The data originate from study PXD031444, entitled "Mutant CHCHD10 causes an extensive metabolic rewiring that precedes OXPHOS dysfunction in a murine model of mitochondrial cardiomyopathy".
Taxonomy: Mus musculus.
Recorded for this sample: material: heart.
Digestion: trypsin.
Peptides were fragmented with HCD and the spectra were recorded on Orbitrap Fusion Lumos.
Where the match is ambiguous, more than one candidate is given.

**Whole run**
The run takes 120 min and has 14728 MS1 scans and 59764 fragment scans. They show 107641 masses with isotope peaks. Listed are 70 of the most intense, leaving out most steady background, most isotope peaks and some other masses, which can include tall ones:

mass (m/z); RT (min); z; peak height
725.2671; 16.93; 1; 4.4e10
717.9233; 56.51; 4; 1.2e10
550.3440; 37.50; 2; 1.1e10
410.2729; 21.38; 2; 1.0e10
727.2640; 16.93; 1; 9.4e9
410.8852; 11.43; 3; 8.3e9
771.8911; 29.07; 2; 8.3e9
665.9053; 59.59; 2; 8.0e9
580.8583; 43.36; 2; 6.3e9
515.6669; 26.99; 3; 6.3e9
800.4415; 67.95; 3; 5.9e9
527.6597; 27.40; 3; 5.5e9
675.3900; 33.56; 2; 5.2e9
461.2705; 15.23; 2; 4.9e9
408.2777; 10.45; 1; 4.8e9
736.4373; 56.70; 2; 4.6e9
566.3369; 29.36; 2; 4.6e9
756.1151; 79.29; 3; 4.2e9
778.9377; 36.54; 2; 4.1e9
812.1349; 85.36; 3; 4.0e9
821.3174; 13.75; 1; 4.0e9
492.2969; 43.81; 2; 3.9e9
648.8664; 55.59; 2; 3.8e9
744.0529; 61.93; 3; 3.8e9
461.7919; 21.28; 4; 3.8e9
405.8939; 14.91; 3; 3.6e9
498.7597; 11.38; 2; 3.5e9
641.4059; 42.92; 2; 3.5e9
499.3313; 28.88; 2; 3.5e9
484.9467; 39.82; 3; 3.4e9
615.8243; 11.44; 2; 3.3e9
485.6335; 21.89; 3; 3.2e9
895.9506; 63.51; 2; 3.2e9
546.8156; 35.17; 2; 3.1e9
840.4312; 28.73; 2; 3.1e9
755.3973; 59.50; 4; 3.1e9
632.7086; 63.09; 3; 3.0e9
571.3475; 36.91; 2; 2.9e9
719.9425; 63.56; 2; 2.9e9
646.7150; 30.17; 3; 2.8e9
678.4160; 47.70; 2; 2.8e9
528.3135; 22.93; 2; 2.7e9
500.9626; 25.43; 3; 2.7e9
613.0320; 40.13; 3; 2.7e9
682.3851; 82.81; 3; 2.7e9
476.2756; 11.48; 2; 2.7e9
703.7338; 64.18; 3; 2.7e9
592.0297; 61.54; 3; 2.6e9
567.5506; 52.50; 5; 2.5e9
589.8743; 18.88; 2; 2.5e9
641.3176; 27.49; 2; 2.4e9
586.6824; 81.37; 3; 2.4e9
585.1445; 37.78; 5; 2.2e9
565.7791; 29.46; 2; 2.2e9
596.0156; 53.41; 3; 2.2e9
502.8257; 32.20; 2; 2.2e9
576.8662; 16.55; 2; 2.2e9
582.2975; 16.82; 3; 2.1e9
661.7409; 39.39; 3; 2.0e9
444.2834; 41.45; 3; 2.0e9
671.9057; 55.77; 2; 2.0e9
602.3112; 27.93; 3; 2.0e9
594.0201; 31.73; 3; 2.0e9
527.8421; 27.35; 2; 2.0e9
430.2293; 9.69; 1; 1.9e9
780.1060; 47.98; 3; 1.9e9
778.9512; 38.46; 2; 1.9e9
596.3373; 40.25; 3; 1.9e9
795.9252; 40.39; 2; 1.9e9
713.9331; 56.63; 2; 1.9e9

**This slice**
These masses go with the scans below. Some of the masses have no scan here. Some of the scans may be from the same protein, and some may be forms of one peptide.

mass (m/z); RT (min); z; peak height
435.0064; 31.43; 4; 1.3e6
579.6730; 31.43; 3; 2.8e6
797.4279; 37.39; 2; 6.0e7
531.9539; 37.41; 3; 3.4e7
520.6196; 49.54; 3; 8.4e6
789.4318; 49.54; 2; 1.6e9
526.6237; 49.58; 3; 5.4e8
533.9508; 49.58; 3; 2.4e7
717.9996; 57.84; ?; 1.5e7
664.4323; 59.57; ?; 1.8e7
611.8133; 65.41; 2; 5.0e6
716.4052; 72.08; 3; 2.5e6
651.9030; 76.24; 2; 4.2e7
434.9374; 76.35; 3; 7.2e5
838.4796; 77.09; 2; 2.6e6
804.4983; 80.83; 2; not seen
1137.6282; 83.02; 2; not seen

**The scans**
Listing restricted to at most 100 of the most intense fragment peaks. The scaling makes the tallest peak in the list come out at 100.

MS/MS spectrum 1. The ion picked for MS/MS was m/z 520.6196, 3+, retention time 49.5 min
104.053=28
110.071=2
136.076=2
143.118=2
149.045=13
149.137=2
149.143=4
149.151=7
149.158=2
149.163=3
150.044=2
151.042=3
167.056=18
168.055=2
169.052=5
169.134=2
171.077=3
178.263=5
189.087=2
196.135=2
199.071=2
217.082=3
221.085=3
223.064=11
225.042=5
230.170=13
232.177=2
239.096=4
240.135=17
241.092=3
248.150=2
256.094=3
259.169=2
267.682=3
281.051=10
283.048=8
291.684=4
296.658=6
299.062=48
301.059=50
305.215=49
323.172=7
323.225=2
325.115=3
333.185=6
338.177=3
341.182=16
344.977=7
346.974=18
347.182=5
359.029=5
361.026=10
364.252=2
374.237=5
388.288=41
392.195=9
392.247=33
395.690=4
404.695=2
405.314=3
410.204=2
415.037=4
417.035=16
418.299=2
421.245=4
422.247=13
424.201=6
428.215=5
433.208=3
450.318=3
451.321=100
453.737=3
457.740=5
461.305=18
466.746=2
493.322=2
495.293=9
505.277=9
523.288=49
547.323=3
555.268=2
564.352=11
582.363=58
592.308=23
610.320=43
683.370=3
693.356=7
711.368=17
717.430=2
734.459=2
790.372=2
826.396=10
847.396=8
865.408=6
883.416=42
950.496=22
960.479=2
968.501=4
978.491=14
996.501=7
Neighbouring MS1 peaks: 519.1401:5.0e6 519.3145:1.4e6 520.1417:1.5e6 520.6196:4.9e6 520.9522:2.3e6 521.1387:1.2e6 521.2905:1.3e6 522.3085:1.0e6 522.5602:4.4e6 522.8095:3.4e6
ID: unidentified

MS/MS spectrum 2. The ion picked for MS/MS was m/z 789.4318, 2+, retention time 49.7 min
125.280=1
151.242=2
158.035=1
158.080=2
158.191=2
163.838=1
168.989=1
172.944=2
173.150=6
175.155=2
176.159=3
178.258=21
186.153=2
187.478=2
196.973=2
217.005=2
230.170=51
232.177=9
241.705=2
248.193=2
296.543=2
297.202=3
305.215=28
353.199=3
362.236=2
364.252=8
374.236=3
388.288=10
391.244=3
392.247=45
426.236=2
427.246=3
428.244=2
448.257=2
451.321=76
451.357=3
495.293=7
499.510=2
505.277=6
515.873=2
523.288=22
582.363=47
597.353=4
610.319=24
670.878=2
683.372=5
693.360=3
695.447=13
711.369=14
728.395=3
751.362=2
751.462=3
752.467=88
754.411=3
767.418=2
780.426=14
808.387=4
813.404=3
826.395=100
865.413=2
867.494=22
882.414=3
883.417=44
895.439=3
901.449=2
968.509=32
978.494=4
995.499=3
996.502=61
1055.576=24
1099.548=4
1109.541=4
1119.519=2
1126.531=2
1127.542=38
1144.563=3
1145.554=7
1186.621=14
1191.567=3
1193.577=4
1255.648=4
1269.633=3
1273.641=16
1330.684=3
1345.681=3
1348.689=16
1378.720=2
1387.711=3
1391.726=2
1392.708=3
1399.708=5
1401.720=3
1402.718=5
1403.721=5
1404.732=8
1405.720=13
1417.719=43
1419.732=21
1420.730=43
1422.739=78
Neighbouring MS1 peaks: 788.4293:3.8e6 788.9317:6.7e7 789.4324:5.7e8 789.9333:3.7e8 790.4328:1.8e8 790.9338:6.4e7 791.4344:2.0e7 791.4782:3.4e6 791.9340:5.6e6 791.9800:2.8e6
ID: [TMTpro]-SMSTDGLMK[TMTpro]
Reliability: confident, 99%
Assignments: 305.215: whole tag, 364.252: a1, 392.247: b1, 451.321: y1, 495.293: a2, 505.277: b2-H2O, 523.288: b2, 582.363: y2, 610.319: b3, 683.372: a4, 693.360: b4-H2O, 695.447: y3, 711.369: b4, 752.467: y4, 780.426: prec-H2O++, 808.387: b5-H2O, 826.395: b5, 865.413: b6-H2O, 867.494: y5, 883.417: b6, 968.509: a7, 978.494: b7-H2O, 996.502: b7, 1055.576: y7, 1099.548: a8, 1109.541: b8-H2O, 1127.542: b8, 1186.621: y8

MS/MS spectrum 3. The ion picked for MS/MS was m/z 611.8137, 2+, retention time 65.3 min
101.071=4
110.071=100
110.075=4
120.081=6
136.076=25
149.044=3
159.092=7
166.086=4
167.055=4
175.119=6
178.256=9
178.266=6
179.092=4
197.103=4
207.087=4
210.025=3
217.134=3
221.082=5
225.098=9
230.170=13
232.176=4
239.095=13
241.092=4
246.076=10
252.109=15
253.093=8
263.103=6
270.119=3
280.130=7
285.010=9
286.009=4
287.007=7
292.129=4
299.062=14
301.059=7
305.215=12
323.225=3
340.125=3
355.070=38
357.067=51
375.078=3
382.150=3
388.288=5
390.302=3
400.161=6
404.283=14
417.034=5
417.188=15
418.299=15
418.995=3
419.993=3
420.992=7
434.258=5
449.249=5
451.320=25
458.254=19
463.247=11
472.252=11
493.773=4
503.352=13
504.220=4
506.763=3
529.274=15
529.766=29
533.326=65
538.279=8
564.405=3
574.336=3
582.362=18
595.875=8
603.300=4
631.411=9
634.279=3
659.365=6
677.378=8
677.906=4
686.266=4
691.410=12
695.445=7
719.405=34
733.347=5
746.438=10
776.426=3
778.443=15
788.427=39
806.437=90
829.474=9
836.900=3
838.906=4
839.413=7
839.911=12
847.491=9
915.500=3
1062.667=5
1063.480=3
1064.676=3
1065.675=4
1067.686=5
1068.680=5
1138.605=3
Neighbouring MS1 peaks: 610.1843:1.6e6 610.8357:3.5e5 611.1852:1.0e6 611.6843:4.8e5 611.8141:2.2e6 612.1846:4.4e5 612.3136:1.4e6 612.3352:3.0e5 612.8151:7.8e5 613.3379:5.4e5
ID: [TMTpro]-LDWSHNF
Reliability: confident, 98%
Assignments: 110.071: Imm-H, 120.081: Imm-F, 159.092: Imm-W, 166.086: y1, 197.103: SH-CO internal, 207.087: SH-H2O internal, 225.098: SH internal, 252.109: HN internal, 263.103: y2-NH3, 280.130: y2, 305.215: whole tag, 390.302: a1, 400.161: y3-NH3, 417.188: y3, 418.299: b1, 463.247: b5-H2O++, 472.252: b5++, 504.220: y4, 529.274: b6++, 533.326: b2, 603.300: prec-NH3++, 691.410: a3, 719.405: b3, 778.443: a4, 788.427: b4-H2O, 806.437: b4

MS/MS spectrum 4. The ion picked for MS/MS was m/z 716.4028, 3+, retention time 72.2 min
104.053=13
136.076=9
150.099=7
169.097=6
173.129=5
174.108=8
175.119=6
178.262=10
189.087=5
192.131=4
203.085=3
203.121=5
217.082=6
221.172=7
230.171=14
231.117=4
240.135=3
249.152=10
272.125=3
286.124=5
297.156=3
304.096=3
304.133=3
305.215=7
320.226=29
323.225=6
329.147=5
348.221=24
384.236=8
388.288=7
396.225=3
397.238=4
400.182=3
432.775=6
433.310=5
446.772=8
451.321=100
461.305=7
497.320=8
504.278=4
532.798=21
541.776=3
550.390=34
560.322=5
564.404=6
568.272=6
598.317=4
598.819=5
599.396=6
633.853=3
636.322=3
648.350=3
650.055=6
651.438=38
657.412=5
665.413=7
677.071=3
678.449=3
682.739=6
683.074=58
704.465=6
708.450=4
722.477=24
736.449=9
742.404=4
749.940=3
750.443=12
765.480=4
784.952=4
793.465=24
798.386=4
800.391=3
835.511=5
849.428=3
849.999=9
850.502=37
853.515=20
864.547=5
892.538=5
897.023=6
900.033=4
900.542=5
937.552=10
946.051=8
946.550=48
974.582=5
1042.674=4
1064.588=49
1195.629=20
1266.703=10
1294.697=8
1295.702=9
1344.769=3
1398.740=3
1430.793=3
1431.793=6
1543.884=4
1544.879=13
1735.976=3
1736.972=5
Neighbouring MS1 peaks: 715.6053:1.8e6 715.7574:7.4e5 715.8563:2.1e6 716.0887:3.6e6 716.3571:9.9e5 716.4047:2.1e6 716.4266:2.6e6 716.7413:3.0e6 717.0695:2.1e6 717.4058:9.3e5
ID: LNRLPAAGVGDMVMATVK[TMTpro]
Reliability: confident, 99%
Assignments: 104.053: Imm-M, 169.097: PA internal, 203.085: MA internal, 203.121: MV-CO internal, 231.117: MV internal, 240.135: PAA internal, 272.125: VGD internal, 286.124: MAT-H2O internal, 297.156: PAAG internal, 304.096: GDM internal, 304.133: MAT internal, 305.215: whole tag, 329.147: GVGD internal, 384.236: b3, 396.225: PAAGV internal, 397.238: b8++, 433.310: y1-H2O, 446.772: b9++, 451.321: y1, 497.320: b4, 532.798: b11++, 550.390: y2, 598.317: b12++, 598.819: b12++ iso1, 651.438: y3, 665.413: b6, 704.465: y4-H2O, 708.450: a7, 722.477: y4, 736.449: b7, 765.480: a8, 793.465: b8, 835.511: y5-H2O, 853.515: y5, 864.547: a9, 892.538: b9, 1064.588: b11, 1195.629: b12, 1266.703: a13, 1294.697: b13, 1295.702: b13 iso1

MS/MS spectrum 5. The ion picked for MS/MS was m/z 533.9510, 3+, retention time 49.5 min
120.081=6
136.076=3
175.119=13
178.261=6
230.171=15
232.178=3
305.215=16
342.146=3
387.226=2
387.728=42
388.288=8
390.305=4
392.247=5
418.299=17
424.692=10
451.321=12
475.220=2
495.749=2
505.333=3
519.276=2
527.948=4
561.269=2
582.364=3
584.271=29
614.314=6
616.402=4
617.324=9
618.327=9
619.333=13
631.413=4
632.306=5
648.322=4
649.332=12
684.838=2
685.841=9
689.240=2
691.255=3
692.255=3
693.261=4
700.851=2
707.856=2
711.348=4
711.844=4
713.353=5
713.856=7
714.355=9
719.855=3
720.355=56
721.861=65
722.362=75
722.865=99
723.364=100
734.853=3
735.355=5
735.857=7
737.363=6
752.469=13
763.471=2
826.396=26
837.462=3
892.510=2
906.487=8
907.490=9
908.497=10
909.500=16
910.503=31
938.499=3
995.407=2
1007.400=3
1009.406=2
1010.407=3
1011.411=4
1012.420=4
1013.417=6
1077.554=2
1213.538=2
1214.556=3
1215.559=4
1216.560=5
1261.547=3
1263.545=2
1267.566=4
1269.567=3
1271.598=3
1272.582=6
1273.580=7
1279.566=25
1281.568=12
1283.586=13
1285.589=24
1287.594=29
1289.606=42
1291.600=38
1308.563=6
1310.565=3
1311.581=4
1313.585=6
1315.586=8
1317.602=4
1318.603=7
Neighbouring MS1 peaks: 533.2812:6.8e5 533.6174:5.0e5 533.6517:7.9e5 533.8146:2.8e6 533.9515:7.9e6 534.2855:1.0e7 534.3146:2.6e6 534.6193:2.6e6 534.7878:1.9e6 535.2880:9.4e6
ID: [TMTpro]-SMSTDGLMK[TMTpro] with a sodium ion in place of a proton (+21.982 Da); the site is not settled
Reliability: possible, 40%
Assignments: 305.215: whole tag, 392.247: b1, 451.321: y1, 527.948: prec-H2O+++, 582.364: y2, 752.469: y4, 1077.554: y7

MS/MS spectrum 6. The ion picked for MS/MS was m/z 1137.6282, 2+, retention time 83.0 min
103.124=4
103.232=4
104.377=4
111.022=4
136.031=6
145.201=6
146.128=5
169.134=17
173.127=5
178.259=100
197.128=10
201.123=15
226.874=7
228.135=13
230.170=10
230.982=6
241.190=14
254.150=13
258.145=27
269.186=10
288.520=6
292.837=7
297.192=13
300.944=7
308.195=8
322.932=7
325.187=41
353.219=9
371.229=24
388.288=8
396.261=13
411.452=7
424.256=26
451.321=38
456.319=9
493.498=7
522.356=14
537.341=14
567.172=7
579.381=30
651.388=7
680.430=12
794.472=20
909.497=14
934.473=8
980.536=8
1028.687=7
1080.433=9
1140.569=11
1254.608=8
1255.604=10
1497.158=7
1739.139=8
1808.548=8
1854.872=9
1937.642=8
ID: ISLGLPVGAVINC[Carbamidomethyl]ADNTGAK[TMTpro]
Reliability: confident, 98%
Assignments: 173.127: a2, 201.123: b2, 228.135: VGA internal, 254.150: PVG internal, 258.145: SLG internal, 325.187: PVGA internal, 353.219: b4-H2O, 371.229: b4, 424.256: PVGAV internal, 451.321: y1, 522.356: y2, 537.341: PVGAVI internal, 579.381: y3, 680.430: b7, 794.472: y5, 909.497: y6, 980.536: y7, 1140.569: y8, 1254.608: y9, 1255.604: y9 iso1

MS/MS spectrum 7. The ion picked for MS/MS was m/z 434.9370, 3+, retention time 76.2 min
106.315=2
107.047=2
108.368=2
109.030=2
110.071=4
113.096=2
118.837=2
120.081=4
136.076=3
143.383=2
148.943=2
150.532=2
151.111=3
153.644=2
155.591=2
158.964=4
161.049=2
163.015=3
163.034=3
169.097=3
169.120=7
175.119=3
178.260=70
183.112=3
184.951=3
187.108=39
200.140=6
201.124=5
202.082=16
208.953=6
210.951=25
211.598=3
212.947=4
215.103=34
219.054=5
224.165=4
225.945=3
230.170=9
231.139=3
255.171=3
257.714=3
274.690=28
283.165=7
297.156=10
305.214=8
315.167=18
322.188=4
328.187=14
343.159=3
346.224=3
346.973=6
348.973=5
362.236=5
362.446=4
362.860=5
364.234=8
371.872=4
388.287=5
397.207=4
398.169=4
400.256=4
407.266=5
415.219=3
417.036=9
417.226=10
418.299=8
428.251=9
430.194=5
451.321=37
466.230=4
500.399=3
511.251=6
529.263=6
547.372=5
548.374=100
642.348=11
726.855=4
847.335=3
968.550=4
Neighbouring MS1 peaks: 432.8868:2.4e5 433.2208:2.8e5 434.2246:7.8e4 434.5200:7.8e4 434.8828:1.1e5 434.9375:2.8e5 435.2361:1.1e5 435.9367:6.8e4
ID: DVLSNLIPK[TMTpro]
Reliability: confident, 99%
Assignments: 183.112: LS-H2O internal, 187.108: a2, 201.124: LS internal, 202.082: SN internal, 215.103: b2, 274.690: y2++, 297.156: LSN-H2O internal, 305.214: whole tag, 315.167: LSN internal, 328.187: b3, 397.207: b4-H2O, 415.219: b4, 428.251: LSNL internal, 451.321: y1, 511.251: b5-H2O, 529.263: b5, 548.374: y2, 642.348: b6

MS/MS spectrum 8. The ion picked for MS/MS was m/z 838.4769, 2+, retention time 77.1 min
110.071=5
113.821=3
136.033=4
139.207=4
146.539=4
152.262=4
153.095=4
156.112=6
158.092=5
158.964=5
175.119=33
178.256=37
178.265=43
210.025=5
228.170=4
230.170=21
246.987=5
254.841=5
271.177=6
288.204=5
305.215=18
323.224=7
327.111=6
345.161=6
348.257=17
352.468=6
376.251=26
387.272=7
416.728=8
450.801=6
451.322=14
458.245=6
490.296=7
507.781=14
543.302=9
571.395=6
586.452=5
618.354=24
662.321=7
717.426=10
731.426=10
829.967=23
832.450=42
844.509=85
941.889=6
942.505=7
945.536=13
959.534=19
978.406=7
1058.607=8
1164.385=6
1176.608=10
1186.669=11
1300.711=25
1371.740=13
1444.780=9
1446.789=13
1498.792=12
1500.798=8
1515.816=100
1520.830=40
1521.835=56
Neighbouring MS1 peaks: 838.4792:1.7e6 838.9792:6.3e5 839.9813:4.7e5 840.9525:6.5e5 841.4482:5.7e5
ID: [TMTpro]-ANQVDIC[Carbamidomethyl]ALVLR
Reliability: confident, 99%
Assignments: 158.092: y1-NH3, 175.119: y1, 271.177: y2-NH3, 288.204: y2, 305.215: whole tag, 345.161: IC[Carbamidomethyl]A internal, 348.257: a1, 376.251: b1, 387.272: y3, 458.245: IC[Carbamidomethyl]AL internal, 490.296: b2, 571.395: y5, 618.354: b3, 717.426: b4, 731.426: y6, 829.967: prec-NH3++, 832.450: b5, 844.509: y7, 942.505: y8-NH3, 945.536: b6, 959.534: y8, 1058.607: y9, 1176.608: b8, 1186.669: y10, 1300.711: y11, 1371.740: b10-NH3

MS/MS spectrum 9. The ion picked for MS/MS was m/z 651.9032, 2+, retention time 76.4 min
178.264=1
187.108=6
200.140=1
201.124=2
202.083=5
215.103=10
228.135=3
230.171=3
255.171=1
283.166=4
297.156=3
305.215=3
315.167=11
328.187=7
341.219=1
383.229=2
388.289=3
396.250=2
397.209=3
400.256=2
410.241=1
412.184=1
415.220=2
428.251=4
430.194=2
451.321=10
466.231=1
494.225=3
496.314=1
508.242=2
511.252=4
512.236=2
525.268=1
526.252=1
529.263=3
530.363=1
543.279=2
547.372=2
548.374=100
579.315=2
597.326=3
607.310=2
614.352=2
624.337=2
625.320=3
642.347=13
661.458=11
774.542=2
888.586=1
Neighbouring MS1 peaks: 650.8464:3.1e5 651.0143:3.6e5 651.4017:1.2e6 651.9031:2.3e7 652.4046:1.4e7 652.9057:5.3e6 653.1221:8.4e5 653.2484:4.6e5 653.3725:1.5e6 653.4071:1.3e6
Same neutral mass as scan 7, at another charge and at about the same time. The peaks in common include that scan's b2, b3, b4, b5, b6, y1 and y2.
ID: DVLSNLIPK[TMTpro]
Reliability: confident, 99%
Assignments: 187.108: a2, 200.140: NL-CO internal, 201.124: LS internal, 202.083: SN internal, 215.103: b2, 228.135: NL internal, 297.156: LSN-H2O internal, 305.215: whole tag, 315.167: LSN internal, 328.187: b3, 341.219: NLI internal, 397.209: b4-H2O, 415.220: b4, 428.251: LSNL internal, 451.321: y1, 511.252: b5-H2O, 512.236: b5-NH3, 529.263: b5, 530.363: y2-H2O, 548.374: y2, 614.352: a6, 624.337: b6-H2O, 625.320: b6-NH3, 642.347: b6, 661.458: y3, 774.542: y4, 888.586: y5

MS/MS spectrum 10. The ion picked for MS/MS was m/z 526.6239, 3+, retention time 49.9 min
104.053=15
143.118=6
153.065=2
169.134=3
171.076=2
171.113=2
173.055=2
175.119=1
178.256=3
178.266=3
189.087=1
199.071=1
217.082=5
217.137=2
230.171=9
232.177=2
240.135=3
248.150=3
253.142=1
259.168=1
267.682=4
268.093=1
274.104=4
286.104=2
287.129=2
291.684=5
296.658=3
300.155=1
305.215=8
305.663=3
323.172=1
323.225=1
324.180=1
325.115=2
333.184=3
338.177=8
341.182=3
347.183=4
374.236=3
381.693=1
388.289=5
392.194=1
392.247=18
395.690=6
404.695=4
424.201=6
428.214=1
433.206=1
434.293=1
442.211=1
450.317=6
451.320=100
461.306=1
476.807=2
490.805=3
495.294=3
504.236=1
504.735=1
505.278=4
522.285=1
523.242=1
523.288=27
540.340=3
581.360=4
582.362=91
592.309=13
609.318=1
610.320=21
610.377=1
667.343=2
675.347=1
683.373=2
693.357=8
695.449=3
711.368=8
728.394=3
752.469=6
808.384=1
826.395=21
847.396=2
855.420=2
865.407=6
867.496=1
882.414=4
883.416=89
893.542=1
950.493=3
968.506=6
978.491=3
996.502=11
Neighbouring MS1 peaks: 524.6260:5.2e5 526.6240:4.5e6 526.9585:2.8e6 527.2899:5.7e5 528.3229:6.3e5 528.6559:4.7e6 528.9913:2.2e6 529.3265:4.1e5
Same neutral mass as scan 2, at another charge and at about the same time. The peaks in common include scan 2's b5, b6, b7, y1, y2, y3, y4 and y5.
ID: [TMTpro]-SMSTDGLMK[TMTpro]
Reliability: confident, 99%
Assignments: 104.053: Imm-M, 143.118: GL-CO internal, 171.076: ST-H2O internal, 171.113: GL internal, 173.055: DG internal, 189.087: ST internal, 199.071: TD-H2O internal, 217.082: TD internal, 274.104: TDG internal, 291.684: y2++, 305.215: whole tag, 392.247: b1, 434.293: y1-NH3, 451.320: y1, 495.294: a2, 505.278: b2-H2O, 523.288: b2, 582.362: y2, 592.309: b3-H2O, 610.320: b3, 683.373: a4, 693.357: b4-H2O, 695.449: y3, 711.368: b4, 752.469: y4, 808.384: b5-H2O, 826.395: b5, 855.420: a6, 865.407: b6-H2O, 867.496: y5, 883.416: b6, 968.506: a7, 978.491: b7-H2O, 996.502: b7

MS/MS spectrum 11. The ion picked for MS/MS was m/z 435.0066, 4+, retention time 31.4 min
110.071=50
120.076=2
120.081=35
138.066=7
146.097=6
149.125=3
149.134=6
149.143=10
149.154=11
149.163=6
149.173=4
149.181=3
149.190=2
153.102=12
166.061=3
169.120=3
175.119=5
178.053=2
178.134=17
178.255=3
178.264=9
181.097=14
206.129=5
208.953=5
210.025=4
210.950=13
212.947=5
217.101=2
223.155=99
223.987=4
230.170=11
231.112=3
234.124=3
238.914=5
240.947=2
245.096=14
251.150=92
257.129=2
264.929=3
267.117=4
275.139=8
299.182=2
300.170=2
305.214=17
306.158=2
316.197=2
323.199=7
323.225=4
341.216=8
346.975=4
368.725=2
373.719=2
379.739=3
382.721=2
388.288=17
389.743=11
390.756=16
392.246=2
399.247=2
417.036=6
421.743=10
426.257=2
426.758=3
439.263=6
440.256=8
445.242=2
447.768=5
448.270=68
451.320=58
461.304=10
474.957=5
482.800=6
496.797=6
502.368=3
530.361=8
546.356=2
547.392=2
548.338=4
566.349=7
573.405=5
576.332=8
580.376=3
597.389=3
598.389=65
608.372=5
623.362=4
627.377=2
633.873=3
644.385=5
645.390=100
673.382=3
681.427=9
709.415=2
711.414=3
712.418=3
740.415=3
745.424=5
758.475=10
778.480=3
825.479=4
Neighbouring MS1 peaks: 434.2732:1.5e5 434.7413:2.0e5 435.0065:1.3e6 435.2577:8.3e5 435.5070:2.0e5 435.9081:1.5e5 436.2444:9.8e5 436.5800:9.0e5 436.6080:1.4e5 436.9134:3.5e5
ID: HLPK[TMTpro]DPM[Oxidation]FK[TMTpro]
Reliability: confident, 99%
Assignments: 110.071: Imm-H, 120.081: Imm-F, 217.101: PM[Oxidation]-CO internal, 223.155: a2, 245.096: PM[Oxidation] internal, 251.150: b2, 299.182: b5+++, 305.214: whole tag, 389.743: y4-CH4SO++, 390.756: b4++, 421.743: y4++, 439.263: b5-H2O++, 448.270: b5++, 451.320: y1, 496.797: b6++, 502.368: PK[TMTpro]-CO internal, 530.361: PK[TMTpro] internal, 548.338: K[TMTpro]D internal, 580.376: y2-H2O, 598.389: y2, 645.390: PK[TMTpro]D internal, 681.427: y3-CH4SO, 745.424: y3, 758.475: LPK[TMTpro]D internal, 778.480: y4-CH4SO

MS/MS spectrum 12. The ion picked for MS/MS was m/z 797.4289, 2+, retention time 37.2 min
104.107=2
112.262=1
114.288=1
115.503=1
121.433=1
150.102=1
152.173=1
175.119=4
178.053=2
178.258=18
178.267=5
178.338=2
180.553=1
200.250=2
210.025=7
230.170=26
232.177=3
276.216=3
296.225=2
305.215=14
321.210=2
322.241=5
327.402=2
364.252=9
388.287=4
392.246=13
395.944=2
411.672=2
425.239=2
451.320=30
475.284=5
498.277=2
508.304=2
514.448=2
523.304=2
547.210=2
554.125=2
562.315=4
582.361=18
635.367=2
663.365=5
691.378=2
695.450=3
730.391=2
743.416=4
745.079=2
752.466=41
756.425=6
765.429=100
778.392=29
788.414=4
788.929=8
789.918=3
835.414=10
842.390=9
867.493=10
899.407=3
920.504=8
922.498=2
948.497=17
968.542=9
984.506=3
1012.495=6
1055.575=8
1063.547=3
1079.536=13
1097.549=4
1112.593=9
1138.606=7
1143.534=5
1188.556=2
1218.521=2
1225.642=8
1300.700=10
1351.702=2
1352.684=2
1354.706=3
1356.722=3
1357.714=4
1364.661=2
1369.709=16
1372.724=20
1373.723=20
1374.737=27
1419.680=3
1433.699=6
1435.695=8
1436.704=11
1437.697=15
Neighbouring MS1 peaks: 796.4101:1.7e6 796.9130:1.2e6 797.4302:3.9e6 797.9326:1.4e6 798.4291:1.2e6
Relative to scan 10, the neutral mass is about 15.99 Da heavier. Recurring here: scan 10's b1, y1, y2, y3, y4 and y5. Shifted by that mass: scan 10's b5 to 842.390, b6 to 899.407, b7 to 1012.495.
ID: [TMTpro]-SM[Oxidation]STDGLMK[TMTpro]
Reliability: confident, 99%
Assignments: 305.215: whole tag, 364.252: a1, 392.246: b1, 451.320: y1, 475.284: b2-CH4SO, 562.315: b3-CH4SO, 582.361: y2, 663.365: b4-CH4SO, 695.450: y3, 752.466: y4, 765.429: prec-CH4SO++, 778.392: b5-CH4SO, 835.414: b6-CH4SO, 842.390: b5, 867.493: y5, 899.407: b6, 948.497: b7-CH4SO, 968.542: y6, 984.506: a7, 1012.495: b7, 1055.575: y7, 1079.536: b8-CH4SO, 1138.606: y8-CH4SO, 1143.534: b8

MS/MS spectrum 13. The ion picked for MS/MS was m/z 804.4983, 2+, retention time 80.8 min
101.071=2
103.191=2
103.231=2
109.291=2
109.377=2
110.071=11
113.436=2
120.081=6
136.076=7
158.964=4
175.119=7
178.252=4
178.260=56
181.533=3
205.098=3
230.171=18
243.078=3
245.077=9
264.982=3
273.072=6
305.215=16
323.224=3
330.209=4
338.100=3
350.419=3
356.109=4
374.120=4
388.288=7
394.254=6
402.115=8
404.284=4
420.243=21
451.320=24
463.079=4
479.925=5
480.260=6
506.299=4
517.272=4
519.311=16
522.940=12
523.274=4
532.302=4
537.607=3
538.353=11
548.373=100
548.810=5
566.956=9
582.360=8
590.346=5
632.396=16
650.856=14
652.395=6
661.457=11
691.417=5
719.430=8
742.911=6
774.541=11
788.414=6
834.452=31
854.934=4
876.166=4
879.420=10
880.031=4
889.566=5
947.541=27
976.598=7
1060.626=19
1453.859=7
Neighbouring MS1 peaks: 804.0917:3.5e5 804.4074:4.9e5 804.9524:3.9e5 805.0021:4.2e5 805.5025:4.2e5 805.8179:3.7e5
Against scan 9, the neutral mass is about 305.19 Da heavier. Recurring here: scan 9's y1, y2, y3 and y4. Moved by the same mass: that scan's b5 to 834.452, b6 to 947.541.
ID: [TMTpro]-DVLSN[Deamidated]LIPK[TMTpro]
Reliability: confident, 99%
Assignments: 305.215: whole tag, 420.243: b1, 451.320: y1, 519.311: b2, 548.373: y2, 632.396: b3, 661.457: y3, 719.430: b4, 774.541: y4, 834.452: b5, 889.566: y5, 947.541: b6, 976.598: y6, 1060.626: b7

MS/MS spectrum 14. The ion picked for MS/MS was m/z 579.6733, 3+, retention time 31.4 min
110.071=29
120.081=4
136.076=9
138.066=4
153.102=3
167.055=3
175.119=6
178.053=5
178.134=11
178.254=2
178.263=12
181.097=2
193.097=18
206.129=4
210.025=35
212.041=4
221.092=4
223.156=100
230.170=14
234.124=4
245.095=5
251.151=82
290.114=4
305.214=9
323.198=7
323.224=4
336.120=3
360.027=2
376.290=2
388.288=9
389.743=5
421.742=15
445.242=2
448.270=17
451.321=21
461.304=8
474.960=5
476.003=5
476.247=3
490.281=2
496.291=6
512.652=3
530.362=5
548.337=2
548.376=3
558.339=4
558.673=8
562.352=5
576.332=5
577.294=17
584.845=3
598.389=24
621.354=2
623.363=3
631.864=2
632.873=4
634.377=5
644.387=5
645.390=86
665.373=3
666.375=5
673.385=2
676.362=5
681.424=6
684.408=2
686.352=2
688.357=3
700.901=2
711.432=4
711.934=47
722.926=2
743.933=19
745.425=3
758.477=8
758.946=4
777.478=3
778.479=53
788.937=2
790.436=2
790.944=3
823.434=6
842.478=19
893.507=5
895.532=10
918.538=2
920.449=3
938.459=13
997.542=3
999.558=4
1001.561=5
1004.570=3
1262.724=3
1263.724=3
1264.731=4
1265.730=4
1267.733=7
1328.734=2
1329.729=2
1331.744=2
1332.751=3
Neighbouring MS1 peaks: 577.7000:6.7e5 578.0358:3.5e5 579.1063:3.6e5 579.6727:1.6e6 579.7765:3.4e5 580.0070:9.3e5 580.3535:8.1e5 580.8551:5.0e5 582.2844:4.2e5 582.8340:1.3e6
Same neutral mass as scan 11, in a different charge state and at about the same time. Recurring here: that scan's b2, b5++, y1, y2, y3 and y4++.
ID: HLPK[TMTpro]DPM[Oxidation]FK[TMTpro]
Reliability: confident, 98%
Assignments: 110.071: Imm-H, 120.081: Imm-F, 223.156: a2, 251.151: b2, 305.214: whole tag, 389.743: y4-CH4SO++, 421.742: y4++, 448.270: b5++, 451.321: y1, 496.291: y7+++, 558.339: prec-CH4SO+++, 558.673: prec-CH4SO+++ iso1, 598.389: y2, 645.390: PK[TMTpro]D internal, 681.424: y3-CH4SO, 711.934: y7-CH4SO++, 743.933: y7++, 745.425: y3, 758.477: LPK[TMTpro]D internal, 778.479: y4-CH4SO, 842.478: y4, 893.507: y5-CH4SO, 895.532: b5

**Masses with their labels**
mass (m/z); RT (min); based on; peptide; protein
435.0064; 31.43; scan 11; HLPK[TMTpro]DPM[Oxidation]FK[TMTpro]; Cs
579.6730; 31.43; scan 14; HLPK[TMTpro]DPM[Oxidation]FK[TMTpro]; Cs
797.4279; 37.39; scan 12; [TMTpro]-SM[Oxidation]STDGLMK[TMTpro]; Cs
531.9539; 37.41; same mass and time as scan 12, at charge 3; [TMTpro]-SM[Oxidation]STDGLMK[TMTpro]; Cs
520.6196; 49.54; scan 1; no label; -
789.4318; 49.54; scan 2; [TMTpro]-SMSTDGLMK[TMTpro]; Cs
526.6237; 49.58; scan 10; [TMTpro]-SMSTDGLMK[TMTpro]; Cs
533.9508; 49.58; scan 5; [TMTpro]-SMSTDGLMK[TMTpro] with a sodium ion in place of a proton (+21.982 Da); the site is not settled (only a guess); Cs, if the peptide is right
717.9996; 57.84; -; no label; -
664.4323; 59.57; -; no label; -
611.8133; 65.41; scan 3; [TMTpro]-LDWSHNF; Cs
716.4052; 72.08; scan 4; LNRLPAAGVGDMVMATVK[TMTpro]; Rpl23
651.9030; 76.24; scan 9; DVLSNLIPK[TMTpro]; Cs
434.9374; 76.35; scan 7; DVLSNLIPK[TMTpro]; Cs
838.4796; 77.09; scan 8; [TMTpro]-ANQVDIC[Carbamidomethyl]ALVLR; Mrps24
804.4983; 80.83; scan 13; [TMTpro]-DVLSN[Deamidated]LIPK[TMTpro]; Cs
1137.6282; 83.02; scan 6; ISLGLPVGAVINC[Carbamidomethyl]ADNTGAK[TMTpro]; Rpl23

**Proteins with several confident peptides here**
- Scans 2, 3, 7, 9, 10, 11, 12, 13 and 14: 4 peptides of Citrate synthase, mitochondrial (Cs, Q9CZU6). These scans cover residues 35-43, 234-240, 367-375 and 451-459 of its 464 residues. Scan 5 may belong here too.
- Scans 4 and 6: 2 peptides of Large ribosomal subunit protein uL14 (Rpl23, P62830). These scans cover residues 16-35 and 49-66 of its 140 residues.